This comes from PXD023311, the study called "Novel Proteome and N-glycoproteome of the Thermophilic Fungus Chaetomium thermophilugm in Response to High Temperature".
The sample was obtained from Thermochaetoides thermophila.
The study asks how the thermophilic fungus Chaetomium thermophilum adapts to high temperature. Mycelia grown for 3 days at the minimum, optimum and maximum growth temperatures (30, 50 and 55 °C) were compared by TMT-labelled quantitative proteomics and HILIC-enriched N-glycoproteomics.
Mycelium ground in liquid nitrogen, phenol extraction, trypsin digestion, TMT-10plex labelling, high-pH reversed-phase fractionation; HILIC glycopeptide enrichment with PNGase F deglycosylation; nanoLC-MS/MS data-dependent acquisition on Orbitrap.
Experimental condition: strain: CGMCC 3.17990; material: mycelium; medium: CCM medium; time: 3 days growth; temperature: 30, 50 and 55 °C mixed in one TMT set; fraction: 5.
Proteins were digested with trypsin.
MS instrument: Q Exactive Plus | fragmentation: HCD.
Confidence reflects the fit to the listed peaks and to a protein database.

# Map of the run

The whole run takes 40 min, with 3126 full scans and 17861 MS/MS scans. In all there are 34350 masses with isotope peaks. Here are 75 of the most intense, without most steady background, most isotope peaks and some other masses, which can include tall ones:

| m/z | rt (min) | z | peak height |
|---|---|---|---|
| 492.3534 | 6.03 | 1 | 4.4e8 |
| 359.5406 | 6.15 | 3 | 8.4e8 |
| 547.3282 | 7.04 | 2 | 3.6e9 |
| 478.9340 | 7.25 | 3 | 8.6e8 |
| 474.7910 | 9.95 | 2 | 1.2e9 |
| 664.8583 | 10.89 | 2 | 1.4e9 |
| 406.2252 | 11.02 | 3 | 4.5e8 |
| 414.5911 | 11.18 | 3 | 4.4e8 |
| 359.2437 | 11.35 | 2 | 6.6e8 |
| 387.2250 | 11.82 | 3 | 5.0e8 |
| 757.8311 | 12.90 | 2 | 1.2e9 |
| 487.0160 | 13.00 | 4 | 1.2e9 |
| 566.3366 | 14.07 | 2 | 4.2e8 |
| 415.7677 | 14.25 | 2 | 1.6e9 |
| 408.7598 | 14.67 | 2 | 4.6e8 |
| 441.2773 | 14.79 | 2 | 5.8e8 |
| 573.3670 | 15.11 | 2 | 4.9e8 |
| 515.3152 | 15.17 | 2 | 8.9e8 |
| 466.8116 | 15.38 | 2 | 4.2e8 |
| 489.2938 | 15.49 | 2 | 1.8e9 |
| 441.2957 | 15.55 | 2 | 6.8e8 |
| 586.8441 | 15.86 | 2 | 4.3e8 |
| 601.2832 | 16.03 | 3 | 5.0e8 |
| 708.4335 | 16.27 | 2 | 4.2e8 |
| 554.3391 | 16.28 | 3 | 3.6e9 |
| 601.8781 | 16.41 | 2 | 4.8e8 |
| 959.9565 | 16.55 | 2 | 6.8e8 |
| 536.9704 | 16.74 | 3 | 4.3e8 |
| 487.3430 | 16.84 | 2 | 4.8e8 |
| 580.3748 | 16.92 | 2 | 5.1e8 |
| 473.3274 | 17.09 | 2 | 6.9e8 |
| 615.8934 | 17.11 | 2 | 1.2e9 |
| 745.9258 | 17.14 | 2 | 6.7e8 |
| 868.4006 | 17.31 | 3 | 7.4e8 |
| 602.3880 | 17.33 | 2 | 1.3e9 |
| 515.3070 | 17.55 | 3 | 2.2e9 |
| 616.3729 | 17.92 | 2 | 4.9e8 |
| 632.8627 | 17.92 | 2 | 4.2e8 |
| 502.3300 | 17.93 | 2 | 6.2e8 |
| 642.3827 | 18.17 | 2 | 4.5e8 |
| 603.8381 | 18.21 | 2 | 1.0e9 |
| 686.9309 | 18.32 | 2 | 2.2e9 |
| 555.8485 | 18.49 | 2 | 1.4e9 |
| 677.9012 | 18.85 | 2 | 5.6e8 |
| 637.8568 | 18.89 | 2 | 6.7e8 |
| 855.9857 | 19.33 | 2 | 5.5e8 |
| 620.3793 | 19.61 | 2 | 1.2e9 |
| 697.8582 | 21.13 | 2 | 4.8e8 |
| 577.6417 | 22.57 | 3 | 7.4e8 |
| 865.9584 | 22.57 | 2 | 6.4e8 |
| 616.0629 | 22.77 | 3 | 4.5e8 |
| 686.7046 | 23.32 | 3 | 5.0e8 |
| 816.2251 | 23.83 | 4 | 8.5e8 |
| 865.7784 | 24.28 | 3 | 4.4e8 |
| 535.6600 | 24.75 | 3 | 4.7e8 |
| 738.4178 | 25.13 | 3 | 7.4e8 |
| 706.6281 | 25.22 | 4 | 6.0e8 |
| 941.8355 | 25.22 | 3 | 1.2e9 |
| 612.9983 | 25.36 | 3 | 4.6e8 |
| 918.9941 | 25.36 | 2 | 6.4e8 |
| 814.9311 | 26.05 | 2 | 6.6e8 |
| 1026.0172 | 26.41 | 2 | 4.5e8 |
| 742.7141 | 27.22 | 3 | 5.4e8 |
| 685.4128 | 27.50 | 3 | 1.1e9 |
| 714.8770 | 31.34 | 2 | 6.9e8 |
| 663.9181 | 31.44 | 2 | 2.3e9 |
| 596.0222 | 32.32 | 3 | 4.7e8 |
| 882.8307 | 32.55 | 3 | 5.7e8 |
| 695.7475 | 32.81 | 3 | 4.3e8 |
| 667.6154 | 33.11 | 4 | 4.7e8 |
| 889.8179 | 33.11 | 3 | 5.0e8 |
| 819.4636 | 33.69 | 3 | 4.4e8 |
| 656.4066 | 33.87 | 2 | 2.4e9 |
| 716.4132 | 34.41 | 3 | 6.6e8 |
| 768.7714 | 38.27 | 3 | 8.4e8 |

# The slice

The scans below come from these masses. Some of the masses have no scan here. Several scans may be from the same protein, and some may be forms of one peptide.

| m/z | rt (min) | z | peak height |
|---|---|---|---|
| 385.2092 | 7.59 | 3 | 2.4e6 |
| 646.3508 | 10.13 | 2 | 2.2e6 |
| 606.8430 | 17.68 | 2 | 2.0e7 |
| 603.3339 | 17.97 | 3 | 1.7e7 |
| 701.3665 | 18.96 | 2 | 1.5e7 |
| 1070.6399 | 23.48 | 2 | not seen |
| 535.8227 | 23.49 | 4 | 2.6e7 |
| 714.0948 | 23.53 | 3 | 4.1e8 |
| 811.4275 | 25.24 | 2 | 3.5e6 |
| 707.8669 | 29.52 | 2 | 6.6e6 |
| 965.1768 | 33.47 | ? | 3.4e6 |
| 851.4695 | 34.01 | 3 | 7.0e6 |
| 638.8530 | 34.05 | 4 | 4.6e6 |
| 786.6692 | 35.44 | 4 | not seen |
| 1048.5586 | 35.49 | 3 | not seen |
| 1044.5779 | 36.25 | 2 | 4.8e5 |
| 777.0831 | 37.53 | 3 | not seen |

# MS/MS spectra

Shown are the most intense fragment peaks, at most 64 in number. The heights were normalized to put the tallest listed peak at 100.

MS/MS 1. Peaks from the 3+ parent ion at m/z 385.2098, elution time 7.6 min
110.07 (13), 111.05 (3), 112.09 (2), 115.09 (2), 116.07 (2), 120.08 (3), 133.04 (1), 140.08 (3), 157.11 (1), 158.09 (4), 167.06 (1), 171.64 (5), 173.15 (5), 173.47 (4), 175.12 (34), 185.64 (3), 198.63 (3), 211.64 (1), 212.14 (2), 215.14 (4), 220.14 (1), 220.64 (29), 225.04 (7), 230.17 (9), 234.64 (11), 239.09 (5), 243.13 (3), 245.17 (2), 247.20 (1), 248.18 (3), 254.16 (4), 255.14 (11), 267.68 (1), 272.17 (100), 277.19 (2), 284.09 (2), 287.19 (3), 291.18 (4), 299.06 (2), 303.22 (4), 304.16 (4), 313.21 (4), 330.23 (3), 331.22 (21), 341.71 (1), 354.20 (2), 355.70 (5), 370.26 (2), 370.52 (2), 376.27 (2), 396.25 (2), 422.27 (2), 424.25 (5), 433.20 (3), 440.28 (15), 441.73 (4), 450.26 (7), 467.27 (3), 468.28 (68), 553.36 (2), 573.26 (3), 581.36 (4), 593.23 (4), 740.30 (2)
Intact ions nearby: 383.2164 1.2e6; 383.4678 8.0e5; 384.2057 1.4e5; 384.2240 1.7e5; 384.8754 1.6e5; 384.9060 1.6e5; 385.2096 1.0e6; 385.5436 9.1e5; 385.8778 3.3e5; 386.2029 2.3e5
Peaks accounted for:
y2 272.17
b2 468.28
y1 175.12
b1 331.22
a2 440.28
immonium H 110.07
b2++ 234.64
y2-NH3 255.14
whole tag 230.17
b2-H2O 450.26
b4++ 355.70
y1-NH3 158.09
a1 303.22
y2-H2O 254.16
b6++ 441.73
b3 581.36
b3++ 291.18
int LE-CO 215.14
y5 573.26
int LE 243.13
immonium R-NH3 112.09
a3 553.36
y1-H2O 157.11
Peptide: [+229.1629]-THLEGDPR 99%

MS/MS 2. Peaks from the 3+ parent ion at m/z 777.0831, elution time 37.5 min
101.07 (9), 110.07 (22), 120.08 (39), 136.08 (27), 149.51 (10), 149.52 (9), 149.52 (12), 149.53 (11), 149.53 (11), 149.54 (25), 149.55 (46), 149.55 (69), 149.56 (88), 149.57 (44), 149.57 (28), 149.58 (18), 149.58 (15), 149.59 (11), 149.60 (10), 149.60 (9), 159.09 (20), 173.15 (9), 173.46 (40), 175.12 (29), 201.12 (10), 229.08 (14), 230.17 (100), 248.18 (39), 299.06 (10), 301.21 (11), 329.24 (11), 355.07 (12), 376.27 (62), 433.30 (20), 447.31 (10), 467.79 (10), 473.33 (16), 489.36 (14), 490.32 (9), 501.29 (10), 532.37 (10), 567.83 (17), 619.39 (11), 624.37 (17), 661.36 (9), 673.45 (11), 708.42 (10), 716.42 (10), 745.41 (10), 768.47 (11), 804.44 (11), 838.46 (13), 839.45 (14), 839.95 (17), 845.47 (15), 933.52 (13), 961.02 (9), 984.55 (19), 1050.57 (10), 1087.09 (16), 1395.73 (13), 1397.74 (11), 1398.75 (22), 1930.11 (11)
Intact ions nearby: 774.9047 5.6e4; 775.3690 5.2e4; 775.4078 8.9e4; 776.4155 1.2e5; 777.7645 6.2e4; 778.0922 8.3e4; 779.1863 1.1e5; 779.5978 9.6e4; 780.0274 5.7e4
Peaks accounted for: nothing assigned
Peptide: no peptide assigned

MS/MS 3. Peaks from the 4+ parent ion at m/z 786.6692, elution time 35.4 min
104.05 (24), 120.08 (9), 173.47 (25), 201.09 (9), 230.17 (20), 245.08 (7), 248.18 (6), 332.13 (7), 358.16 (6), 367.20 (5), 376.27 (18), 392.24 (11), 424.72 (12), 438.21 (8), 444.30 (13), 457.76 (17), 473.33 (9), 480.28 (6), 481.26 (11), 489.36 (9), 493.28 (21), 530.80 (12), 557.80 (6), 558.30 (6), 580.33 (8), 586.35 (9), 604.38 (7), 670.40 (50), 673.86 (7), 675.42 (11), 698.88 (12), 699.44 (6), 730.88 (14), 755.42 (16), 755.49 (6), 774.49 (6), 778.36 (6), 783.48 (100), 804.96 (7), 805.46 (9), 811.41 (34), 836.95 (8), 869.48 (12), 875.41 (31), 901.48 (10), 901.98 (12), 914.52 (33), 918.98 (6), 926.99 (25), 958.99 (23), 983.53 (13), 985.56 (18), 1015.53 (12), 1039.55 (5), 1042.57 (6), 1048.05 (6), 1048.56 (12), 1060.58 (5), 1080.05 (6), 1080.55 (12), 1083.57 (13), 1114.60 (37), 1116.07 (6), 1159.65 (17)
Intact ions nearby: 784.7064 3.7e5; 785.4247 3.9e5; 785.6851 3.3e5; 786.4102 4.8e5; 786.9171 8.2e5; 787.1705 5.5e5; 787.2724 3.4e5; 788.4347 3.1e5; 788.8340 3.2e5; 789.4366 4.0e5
Peaks accounted for:
b5 783.48
b4 670.40
b8 1114.60
y7-CH4SO 811.41
b6 914.52
y7 875.41
y14-CH4SO++ 926.99
immonium M 104.05
y14++ 958.99
whole tag 230.17
b7 985.56
y10++ 730.88
y15-CH4SO++ 983.53
b2 444.30
y15++ 1015.53
y13++ 13C 901.98
y13-CH4SO++ 869.48
y10-CH4SO++ 698.88
y16++ 13C 1080.55
precursor+++ 1048.56
y13++ 901.48
int NNK[+229.1629] 586.35
int AE 201.09
y12-CH4SO++ 13C 805.46
y12++ 836.95
y7++ 438.21
int MAE 332.13
int DE 245.08
y9++ 673.86
y12-CH4SO++ 804.96
y16-CH4SO++ 1048.05
int LNNK[+229.1629] 699.44
y12+++ 558.30
y6 778.36
y16++ 1080.05
a5 755.49
int EID 358.16
Peptide: [+229.1629]-LTPEIMAEIDEVLNNK[+229.1629]PPEVM[+15.9949]MR 50%; alternatively [+229.1629]-LTPEIMAEIDEVLNNK[+229.1629]PPEVMM[+15.9949]R 50%

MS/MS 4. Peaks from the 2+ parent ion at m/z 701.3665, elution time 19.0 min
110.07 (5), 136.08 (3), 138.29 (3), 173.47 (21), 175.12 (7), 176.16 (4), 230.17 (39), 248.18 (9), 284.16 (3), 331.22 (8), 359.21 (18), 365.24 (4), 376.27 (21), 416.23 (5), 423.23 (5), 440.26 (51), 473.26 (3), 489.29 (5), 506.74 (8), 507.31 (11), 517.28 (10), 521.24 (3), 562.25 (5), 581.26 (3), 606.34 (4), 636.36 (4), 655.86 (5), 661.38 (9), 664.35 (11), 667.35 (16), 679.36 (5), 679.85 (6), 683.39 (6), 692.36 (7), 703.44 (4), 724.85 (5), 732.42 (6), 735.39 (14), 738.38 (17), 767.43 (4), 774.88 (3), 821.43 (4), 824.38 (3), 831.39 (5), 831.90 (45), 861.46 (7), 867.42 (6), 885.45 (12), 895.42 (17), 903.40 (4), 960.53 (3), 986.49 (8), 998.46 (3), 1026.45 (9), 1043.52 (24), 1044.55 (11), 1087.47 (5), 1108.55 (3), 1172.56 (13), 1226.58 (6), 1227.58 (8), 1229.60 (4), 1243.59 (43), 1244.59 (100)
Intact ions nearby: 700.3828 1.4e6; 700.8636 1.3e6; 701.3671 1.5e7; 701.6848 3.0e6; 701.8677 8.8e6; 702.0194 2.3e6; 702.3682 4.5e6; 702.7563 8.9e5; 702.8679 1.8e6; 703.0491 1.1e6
Peaks accounted for:
whole tag 230.17
y7 1043.52
y1 376.27
b1 359.21
y4 738.38
b6 895.42
y3 667.35
b5 735.39
y5 885.45
b4 664.35
y2 507.31
b3 517.28
b7 1026.45
y6 986.49
a1 331.22
precursor-H2O++ 692.36
a6 867.42
b2 416.23
a3 489.29
a4 636.36
a7 998.46
Peptide: [+229.1629]-EGTFAC[+57.0215]MK[+229.1629] 99%

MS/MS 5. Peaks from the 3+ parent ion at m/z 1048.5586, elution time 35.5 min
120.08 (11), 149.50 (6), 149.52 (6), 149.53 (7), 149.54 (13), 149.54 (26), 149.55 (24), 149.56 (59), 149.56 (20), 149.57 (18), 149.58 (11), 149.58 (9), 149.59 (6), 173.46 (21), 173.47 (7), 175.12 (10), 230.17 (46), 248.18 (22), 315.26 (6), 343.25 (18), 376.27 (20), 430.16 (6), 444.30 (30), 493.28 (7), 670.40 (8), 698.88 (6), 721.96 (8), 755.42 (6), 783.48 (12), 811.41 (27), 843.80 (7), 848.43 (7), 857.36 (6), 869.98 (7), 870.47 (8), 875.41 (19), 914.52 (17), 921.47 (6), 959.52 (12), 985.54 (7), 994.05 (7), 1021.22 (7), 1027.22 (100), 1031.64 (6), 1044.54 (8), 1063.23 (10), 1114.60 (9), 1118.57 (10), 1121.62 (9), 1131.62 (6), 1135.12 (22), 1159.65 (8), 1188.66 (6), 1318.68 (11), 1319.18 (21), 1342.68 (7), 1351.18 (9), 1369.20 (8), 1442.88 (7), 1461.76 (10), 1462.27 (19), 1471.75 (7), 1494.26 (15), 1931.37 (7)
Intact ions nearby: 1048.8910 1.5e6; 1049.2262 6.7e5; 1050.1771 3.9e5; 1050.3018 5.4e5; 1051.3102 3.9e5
Peaks accounted for:
precursor-CH4SO+++ 1027.22
whole tag 230.17
b2 444.30
y7-CH4SO 811.41
b16++ 1135.12
y7 875.41
b1 343.25
b6 914.52
b5 783.48
y1 175.12
b8 1114.60
b4 670.40
b7 985.54
b11 1471.75
a1 315.26
Peptide: [+229.1629]-LTPEIMAEIDEVLNNK[+229.1629]PPEVM[+15.9949]MR 45%; alternatively [+229.1629]-LTPEIMAEIDEVLNNK[+229.1629]PPEVMM[+15.9949]R 40%

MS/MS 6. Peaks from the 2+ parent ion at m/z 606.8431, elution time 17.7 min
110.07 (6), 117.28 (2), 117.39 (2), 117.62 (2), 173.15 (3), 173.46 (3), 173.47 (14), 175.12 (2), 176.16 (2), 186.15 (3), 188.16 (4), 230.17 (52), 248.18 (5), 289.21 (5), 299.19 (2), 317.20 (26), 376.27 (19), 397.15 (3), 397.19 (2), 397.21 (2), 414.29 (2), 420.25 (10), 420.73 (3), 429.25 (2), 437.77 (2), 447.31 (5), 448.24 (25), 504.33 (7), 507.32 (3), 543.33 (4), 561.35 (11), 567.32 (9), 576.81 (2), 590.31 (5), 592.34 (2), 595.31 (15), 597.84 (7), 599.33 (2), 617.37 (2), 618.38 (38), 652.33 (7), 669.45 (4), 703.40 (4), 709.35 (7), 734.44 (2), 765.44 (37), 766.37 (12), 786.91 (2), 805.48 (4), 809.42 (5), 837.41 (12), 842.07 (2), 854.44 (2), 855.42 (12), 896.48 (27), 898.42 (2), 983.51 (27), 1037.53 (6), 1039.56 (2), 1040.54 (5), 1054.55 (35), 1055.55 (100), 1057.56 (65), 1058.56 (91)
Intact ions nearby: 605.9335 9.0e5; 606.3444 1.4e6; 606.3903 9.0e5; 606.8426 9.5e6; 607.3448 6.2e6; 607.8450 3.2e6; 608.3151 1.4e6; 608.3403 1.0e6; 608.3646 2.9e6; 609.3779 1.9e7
Peaks accounted for: nothing assigned
Peptide: none found

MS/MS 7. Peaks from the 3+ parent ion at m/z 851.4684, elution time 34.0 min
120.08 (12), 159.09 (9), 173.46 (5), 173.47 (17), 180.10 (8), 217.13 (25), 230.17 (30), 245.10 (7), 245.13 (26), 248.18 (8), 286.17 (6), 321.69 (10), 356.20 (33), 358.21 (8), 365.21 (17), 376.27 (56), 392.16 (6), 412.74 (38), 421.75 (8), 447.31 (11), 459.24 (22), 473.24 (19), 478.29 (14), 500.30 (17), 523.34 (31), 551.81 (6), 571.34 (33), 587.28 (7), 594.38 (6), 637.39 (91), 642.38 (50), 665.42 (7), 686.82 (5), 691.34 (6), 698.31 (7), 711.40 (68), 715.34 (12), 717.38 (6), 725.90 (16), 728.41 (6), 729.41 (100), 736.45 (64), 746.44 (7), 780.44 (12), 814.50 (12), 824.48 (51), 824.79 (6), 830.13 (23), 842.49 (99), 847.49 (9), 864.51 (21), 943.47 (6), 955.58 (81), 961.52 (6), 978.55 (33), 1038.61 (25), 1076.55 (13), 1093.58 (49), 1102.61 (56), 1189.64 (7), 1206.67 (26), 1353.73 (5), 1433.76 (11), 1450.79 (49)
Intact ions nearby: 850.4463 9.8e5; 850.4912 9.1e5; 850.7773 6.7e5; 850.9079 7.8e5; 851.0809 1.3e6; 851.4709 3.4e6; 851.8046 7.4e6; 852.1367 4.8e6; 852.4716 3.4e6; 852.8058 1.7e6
Peaks accounted for:
b7 729.41
b8 842.49
y3 637.39
b9 955.58
b7-H2O 711.40
y4 736.45
y1 376.27
b10 1102.61
b8-H2O 824.48
b6 642.38
y10 1450.79
y7 1093.58
b5 571.34
y6 978.55
y2 523.34
whole tag 230.17
int PF 245.13
y8 1206.67
int PF-CO 217.13
b10-CH4SO 1038.61
precursor-CH4SO+++ 830.13
y5 864.51
int PFLD 473.24
b4 500.30
y10++ 725.90
y7-NH3 1076.55
a8 814.50
int PFLDNQ 715.34
immonium F 120.08
y10-NH3 1433.76
y5-NH3 847.49
int PFL 358.21
int M[+15.9949]P 245.10
int PFLDN 587.28
y8-NH3 1189.64
int M[+15.9949]PF 392.16
y6-NH3 961.52
y10-NH3++ 717.38
y9 1353.73
Peptide: [+229.1629]-AAGAAASLIM[+15.9949]PFLDNQVNFK[+229.1629] 99%

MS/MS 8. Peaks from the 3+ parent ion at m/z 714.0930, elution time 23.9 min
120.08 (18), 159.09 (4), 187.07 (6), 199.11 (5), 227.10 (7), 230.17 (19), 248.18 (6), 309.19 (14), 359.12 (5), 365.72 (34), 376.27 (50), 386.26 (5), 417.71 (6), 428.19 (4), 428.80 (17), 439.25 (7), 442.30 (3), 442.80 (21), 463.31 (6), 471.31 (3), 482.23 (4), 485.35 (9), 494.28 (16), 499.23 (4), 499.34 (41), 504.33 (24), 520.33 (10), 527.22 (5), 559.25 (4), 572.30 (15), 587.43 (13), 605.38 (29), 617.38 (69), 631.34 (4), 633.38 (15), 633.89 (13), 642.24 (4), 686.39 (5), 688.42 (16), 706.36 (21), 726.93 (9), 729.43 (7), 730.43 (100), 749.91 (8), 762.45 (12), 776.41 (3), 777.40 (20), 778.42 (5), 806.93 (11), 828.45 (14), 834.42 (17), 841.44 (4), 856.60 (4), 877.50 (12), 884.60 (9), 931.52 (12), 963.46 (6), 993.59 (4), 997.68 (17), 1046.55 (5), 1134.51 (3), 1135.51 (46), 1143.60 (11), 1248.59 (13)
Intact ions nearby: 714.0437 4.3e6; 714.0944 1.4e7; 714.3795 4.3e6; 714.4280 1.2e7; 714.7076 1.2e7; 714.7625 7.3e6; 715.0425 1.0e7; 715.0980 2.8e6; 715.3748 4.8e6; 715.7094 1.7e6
Peaks accounted for:
y4 617.38
y1 376.27
b5++ 499.34
b7++ 605.38
b4++ 442.80
whole tag 230.17
b5 997.68
y5 688.42
y9++ 572.30
y4++ 309.19
b1 587.43
b8++ 633.89
b10++ 762.45
y7 931.52
y9 1143.60
y3 520.33
b4 884.60
b9++ 726.93
int ILPN[+0.9840] 439.25
y2 463.31
int PN[+0.9840]GWA 527.22
y8 1046.55
b3++ 386.26
a4 856.60
immonium W 159.09
Peptide: [+229.1629]-K[+229.1629]PSILPN[+0.9840]GWAPGSK[+229.1629] 99%

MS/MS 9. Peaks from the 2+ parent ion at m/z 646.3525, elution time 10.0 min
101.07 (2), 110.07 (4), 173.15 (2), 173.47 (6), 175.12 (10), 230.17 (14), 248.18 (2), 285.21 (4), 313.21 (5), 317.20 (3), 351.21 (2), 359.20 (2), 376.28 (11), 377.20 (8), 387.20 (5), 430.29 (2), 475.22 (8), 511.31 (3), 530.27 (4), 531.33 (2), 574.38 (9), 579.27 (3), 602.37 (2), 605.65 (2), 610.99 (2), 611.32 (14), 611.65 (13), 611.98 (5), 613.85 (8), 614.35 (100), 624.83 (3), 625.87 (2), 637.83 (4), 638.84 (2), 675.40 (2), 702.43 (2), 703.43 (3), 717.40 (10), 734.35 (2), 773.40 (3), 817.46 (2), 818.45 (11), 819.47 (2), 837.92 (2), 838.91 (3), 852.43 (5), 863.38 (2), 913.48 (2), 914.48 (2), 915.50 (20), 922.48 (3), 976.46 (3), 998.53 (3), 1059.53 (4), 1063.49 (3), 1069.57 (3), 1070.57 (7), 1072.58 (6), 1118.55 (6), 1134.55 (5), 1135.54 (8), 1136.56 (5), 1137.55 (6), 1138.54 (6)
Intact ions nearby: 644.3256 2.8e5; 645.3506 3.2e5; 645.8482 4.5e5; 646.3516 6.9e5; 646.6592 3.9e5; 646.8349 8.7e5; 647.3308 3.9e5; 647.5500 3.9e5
Peaks accounted for:
precursor-CH4SO++ 614.35
y6 915.50
whole tag 230.17
y1 376.28
y4 717.40
b1 377.20
b6-CH4SO 852.43
b3-CH4SO 511.31
y4++ 359.20
Peptide: [+229.1629]-M[+15.9949]PTPEDK[+229.1629] 95%

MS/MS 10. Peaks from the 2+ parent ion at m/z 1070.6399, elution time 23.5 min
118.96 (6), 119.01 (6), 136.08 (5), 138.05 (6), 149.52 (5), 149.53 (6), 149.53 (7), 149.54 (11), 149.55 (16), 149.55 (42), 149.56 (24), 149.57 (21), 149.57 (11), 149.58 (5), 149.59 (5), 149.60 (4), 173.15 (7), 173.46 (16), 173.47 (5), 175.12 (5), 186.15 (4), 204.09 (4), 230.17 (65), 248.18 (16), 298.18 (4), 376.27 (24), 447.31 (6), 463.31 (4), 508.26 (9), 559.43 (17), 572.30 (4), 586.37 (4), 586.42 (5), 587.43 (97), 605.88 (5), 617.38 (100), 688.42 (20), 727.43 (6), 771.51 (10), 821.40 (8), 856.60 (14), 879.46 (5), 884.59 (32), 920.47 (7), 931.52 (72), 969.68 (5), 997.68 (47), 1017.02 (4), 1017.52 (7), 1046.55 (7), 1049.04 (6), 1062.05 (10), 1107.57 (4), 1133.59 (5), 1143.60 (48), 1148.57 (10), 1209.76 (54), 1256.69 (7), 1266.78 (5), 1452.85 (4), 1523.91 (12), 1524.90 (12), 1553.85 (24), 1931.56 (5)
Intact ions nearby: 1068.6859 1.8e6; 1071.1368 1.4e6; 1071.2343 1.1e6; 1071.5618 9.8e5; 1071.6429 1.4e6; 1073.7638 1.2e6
The same neutral mass as scan 8, at another charge and at about the same time. Shared peaks include scan 8's y1, y2, y4, y5, y7, y8, y9 and y9++.
Peaks accounted for:
y4 617.38
b1 587.43
y7 931.52
whole tag 230.17
b7 1209.76
y9 1143.60
b5 997.68
b4 884.59
y1 376.27
y13 1553.85
y5 688.42
a1 559.43
a4 856.60
b10 13C 1524.90
b10 1523.91
b3 771.51
y8 1046.55
y10 1256.69
b8 1266.78
a5 969.68
y2 463.31
b9 1452.85
y9++ 572.30
int PSI 298.18
Peptide: [+229.1629]-K[+229.1629]PSILPN[+0.9840]GWAPGSK[+229.1629] 99%

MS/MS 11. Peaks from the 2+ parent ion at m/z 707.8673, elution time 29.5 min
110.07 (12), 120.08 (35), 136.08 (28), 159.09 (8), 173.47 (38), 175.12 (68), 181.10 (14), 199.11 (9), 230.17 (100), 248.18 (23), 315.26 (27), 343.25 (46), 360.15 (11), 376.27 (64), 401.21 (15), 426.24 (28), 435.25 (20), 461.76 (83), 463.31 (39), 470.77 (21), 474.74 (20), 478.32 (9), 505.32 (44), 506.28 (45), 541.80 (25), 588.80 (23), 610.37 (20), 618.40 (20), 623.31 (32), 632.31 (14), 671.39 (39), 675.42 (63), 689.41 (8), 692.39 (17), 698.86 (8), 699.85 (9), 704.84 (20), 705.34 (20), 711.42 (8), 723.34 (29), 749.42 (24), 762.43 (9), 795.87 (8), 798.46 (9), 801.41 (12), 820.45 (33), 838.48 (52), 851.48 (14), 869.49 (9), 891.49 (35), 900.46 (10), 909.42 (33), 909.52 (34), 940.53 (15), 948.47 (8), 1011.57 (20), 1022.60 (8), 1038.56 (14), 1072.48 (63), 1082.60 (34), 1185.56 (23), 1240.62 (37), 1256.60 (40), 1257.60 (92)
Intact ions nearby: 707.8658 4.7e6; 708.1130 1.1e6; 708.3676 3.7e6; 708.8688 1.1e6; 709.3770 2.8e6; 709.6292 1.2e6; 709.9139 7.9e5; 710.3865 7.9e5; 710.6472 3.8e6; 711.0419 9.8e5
Peaks accounted for:
whole tag 230.17
y1 175.12
y9 1072.48
b1 343.25
b9 1240.62
b6 891.49
immonium F 120.08
b5 820.45
y8 909.42
y7 723.34
immonium Y 136.08
a1 315.26
b4 749.42
b3 692.39
b7 1038.56
y3-NH3 360.15
a2 478.32
precursor-H2O++ 698.86
immonium W 159.09
Peptide: [+229.1629]-LYWGAAFSDR 99%

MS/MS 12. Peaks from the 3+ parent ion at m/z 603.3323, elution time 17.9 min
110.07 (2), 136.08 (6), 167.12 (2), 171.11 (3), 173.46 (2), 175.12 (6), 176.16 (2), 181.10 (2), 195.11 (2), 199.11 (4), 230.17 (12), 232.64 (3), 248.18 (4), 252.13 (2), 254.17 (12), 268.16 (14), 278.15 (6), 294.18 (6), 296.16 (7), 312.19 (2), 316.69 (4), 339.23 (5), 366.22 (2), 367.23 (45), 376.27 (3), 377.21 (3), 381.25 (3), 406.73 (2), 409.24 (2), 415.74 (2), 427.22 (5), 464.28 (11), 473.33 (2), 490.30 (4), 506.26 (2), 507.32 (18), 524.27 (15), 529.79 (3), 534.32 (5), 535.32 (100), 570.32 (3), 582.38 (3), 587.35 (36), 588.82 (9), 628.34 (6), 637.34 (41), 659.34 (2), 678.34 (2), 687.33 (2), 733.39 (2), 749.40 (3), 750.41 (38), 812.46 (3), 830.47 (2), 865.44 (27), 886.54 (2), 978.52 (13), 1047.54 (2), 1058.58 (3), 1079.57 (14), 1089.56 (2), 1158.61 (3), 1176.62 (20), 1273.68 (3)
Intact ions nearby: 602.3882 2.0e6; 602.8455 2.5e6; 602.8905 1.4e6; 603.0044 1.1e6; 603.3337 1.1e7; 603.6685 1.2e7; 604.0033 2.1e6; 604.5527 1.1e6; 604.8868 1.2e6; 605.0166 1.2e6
Peaks accounted for:
b3 535.32
b1 367.23
y11++ 637.34
y6 750.41
y5 587.35
y7 865.44
y10 1176.62
a3 507.32
int PPTID 524.27
y9 1079.57
b3++ 268.16
y8 978.52
whole tag 230.17
b2 464.28
y10++ 588.82
int PPT 296.16
int PPT-H2O 278.15
y1 175.12
immonium Y 136.08
y11-H2O++ 628.34
y5++ 294.18
a1 339.23
int PTID 427.22
b4++ 316.69
int PT 199.11
y4 490.30
b8++ 529.79
y10-H2O 1158.61
y5-NH3 570.32
y3 377.21
b6-H2O 812.46
b8 1058.58
int PT-CO 171.11
b2++ 232.64
y11 1273.68
int PP 195.11
int PPTI 409.24
b6 830.47
b6-H2O++ 406.73
int PT-H2O 181.10
int PPTIDY 687.33
y6-NH3 733.39
immonium H 110.07
int PP-CO 167.12
b6++ 415.74
int PTI 312.19
Peptide: [+229.1629]-HPAPPTIDYPLTTR 99%

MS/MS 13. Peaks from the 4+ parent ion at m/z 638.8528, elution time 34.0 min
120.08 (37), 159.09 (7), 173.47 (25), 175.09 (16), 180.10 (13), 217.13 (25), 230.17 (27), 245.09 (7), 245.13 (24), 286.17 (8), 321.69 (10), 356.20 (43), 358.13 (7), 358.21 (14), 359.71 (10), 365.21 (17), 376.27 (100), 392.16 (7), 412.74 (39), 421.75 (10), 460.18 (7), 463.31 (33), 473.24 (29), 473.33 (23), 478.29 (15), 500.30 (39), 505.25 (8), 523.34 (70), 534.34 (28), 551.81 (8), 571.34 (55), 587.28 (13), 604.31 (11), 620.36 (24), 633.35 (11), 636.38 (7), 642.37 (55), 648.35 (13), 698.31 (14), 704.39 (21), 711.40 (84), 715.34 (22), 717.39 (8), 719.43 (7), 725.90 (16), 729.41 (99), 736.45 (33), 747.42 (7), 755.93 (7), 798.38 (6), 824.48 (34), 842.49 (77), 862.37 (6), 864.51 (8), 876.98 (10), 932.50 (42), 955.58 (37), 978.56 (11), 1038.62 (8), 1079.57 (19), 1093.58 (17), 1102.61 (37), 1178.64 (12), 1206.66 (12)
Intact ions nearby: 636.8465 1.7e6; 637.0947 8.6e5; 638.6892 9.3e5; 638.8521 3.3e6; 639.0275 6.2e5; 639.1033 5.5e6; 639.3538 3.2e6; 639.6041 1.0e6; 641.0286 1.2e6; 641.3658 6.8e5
Same neutral mass as scan 7, in a different charge state and at about the same time. Shared peaks include scan 7's y1, y2, y4, y5, y6, y7, y8 and y10++.
Peaks accounted for:
y1 376.27
b7 729.41
b7-H2O 711.40
b8 842.49
y2 523.34
b6 642.37
b5 571.34
b4 500.30
b10 1102.61
immonium F 120.08
b9 955.58
b8-H2O 824.48
y4 736.45
int PFLD 473.24
whole tag 230.17
int PF-CO 217.13
int PF 245.13
y3-NH3 620.36
int PFLDNQ 715.34
y7 1093.58
y10++ 725.90
int PFL 358.21
int PFLDN 587.28
y8 1206.66
y6 978.56
int IM[+15.9949]PF 505.25
y5 864.51
b10-CH4SO 1038.62
y10-NH3++ 717.39
int M[+15.9949]PF 392.16
y4-NH3 719.43
int M[+15.9949]P 245.09
int DNQ 358.13
Peptide: [+229.1629]-AAGAAASLIM[+15.9949]PFLDNQVNFK[+229.1629] 99%

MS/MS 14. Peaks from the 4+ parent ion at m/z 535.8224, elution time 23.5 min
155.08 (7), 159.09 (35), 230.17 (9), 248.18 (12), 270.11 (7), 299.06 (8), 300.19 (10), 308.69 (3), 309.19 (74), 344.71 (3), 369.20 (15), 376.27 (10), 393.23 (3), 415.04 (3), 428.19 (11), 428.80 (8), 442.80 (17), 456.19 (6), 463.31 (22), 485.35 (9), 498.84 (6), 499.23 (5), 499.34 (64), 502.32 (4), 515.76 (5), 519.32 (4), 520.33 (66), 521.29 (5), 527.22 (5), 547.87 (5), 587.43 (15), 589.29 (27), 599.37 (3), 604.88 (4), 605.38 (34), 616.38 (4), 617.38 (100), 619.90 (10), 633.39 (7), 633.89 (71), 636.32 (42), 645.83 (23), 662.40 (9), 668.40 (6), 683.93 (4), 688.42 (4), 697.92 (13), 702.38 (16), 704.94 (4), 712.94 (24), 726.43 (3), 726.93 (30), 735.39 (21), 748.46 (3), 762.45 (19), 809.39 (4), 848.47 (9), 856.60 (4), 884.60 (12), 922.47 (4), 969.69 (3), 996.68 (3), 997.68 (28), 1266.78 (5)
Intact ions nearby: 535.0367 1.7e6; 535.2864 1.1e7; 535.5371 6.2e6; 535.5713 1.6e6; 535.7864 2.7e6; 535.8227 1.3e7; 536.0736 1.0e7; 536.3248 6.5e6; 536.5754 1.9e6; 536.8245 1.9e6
Same neutral mass as scan 8, in a different charge state and at about the same time. Shared peaks include scan 8's b9++, b10++, y1, y2, y3, y4, y4++ and y5.
Peaks accounted for:
y4 617.38
y4++ 309.19
b8++ 633.89
y3 520.33
b5++ 499.34
immonium W 159.09
b7++ 605.38
b9++ 726.93
b5 997.68
y2 463.31
b10++ 762.45
b4++ 442.80
b1 587.43
b4 884.60
y1 376.27
y4-H2O++ 300.19
whole tag 230.17
int PG 155.08
int PN[+0.9840]G 270.11
int PN[+0.9840]GW 456.19
int PN[+0.9840]GWA 527.22
b6++ 547.87
b8 1266.78
y5 688.42
a4 856.60
y3-H2O 502.32
y5++ 344.71
a5 969.69
y4-H2O 599.37
Peptide: [+229.1629]-K[+229.1629]PSILPN[+0.9840]GWAPGSK[+229.1629] 98%

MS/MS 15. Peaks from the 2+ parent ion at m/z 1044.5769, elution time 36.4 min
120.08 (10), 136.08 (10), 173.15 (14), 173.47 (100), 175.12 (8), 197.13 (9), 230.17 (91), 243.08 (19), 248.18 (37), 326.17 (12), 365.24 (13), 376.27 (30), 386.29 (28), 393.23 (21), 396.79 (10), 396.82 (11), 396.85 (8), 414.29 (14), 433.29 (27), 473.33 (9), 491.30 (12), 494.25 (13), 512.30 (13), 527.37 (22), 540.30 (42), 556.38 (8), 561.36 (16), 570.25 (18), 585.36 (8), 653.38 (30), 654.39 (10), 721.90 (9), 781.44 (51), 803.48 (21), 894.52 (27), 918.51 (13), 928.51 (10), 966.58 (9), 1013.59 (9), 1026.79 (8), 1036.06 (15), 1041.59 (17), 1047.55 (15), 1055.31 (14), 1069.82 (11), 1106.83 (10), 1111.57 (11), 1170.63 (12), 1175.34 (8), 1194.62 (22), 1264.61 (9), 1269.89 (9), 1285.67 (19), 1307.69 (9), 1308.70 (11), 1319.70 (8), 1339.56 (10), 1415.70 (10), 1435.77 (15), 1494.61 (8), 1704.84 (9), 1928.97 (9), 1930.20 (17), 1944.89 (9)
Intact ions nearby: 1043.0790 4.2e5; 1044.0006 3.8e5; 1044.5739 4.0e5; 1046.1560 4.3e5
Peaks accounted for:
whole tag 230.17
b4 781.44
b2 540.30
b3 653.38
y1 376.27
b5 894.52
y7 1194.62
y4 803.48
b1 393.23
b8 1285.67
b6 1041.59
precursor-NH3++ 1036.06
y6 1047.55
y9 1435.77
a2 512.30
y5 918.51
a1 365.24
b7 1170.63
y8 13C 1308.70
immonium Y 136.08
immonium F 120.08
a6 1013.59
y8 1307.69
Peptide: [+229.1629]-YFIQLFEDE[+57.0215]LQK[+229.1629] 35%; alternatively another sequence or form 65%

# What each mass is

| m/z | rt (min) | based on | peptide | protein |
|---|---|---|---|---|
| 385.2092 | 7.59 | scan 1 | [+229.1629]-THLEGDPR | Tyrosinase copper-binding domain-containing protein (G0S2W4) |
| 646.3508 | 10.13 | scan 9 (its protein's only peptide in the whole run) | [+229.1629]-M[+15.9949]PTPEDK[+229.1629] | Histone acetyltransferase type B catalytic subunit (G0SHF0) (rests on one peptide) |
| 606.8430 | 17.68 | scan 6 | unknown | - |
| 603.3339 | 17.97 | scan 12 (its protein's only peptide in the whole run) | [+229.1629]-HPAPPTIDYPLTTR | Uncharacterized protein (G0S1G8) (rests on one peptide) |
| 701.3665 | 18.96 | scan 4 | [+229.1629]-EGTFAC[+57.0215]MK[+229.1629] | Putative voltage-gated protein (G0SEH4) |
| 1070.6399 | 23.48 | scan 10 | [+229.1629]-K[+229.1629]PSILPN[+0.9840]GWAPGSK[+229.1629] | Tyrosinase copper-binding domain-containing protein (G0S2W4) |
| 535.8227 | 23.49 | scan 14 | [+229.1629]-K[+229.1629]PSILPN[+0.9840]GWAPGSK[+229.1629] | Tyrosinase copper-binding domain-containing protein (G0S2W4) |
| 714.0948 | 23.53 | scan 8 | [+229.1629]-K[+229.1629]PSILPN[+0.9840]GWAPGSK[+229.1629] | Tyrosinase copper-binding domain-containing protein (G0S2W4) |
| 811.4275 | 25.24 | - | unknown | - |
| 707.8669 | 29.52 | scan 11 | [+229.1629]-LYWGAAFSDR | Putative voltage-gated protein (G0SEH4) |
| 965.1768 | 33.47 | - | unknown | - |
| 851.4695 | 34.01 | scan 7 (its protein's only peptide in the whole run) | [+229.1629]-AAGAAASLIM[+15.9949]PFLDNQVNFK[+229.1629] | Putative proteasome protein (G0S0J7) (rests on one peptide) |
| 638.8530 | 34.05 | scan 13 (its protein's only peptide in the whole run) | [+229.1629]-AAGAAASLIM[+15.9949]PFLDNQVNFK[+229.1629] | Putative proteasome protein (G0S0J7) (rests on one peptide) |
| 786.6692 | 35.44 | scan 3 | [+229.1629]-LTPEIMAEIDEVLNNK[+229.1629]PPEVM[+15.9949]MR (site uncertain) | Putative voltage-gated protein (G0SEH4) |
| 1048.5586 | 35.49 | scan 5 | [+229.1629]-LTPEIMAEIDEVLNNK[+229.1629]PPEVM[+15.9949]MR (site uncertain) | Putative voltage-gated protein (G0SEH4) |
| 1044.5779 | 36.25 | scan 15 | [+229.1629]-YFIQLFEDE[+57.0215]LQK[+229.1629] (only a guess) | Tyrosinase copper-binding domain-containing protein (G0S2W4), if the peptide is right |
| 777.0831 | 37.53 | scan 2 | unknown | - |

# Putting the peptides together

- Scans 1, 8, 10 and 14: 2 peptides of Tyrosinase copper-binding domain-containing protein (CTHT_0018720, G0S2W4, Chaetomium thermophilum). These scans cover residues 87-100 and 268-275 of its 382 residues. Scan 15 may belong here too.
- Scans 3, 4, 5 and 11: 3 peptides of Putative voltage-gated protein (CTHT_0063760, G0SEH4, Chaetomium thermophilum). These scans cover residues 40-47, 92-101 and 323-345 of its 347 residues.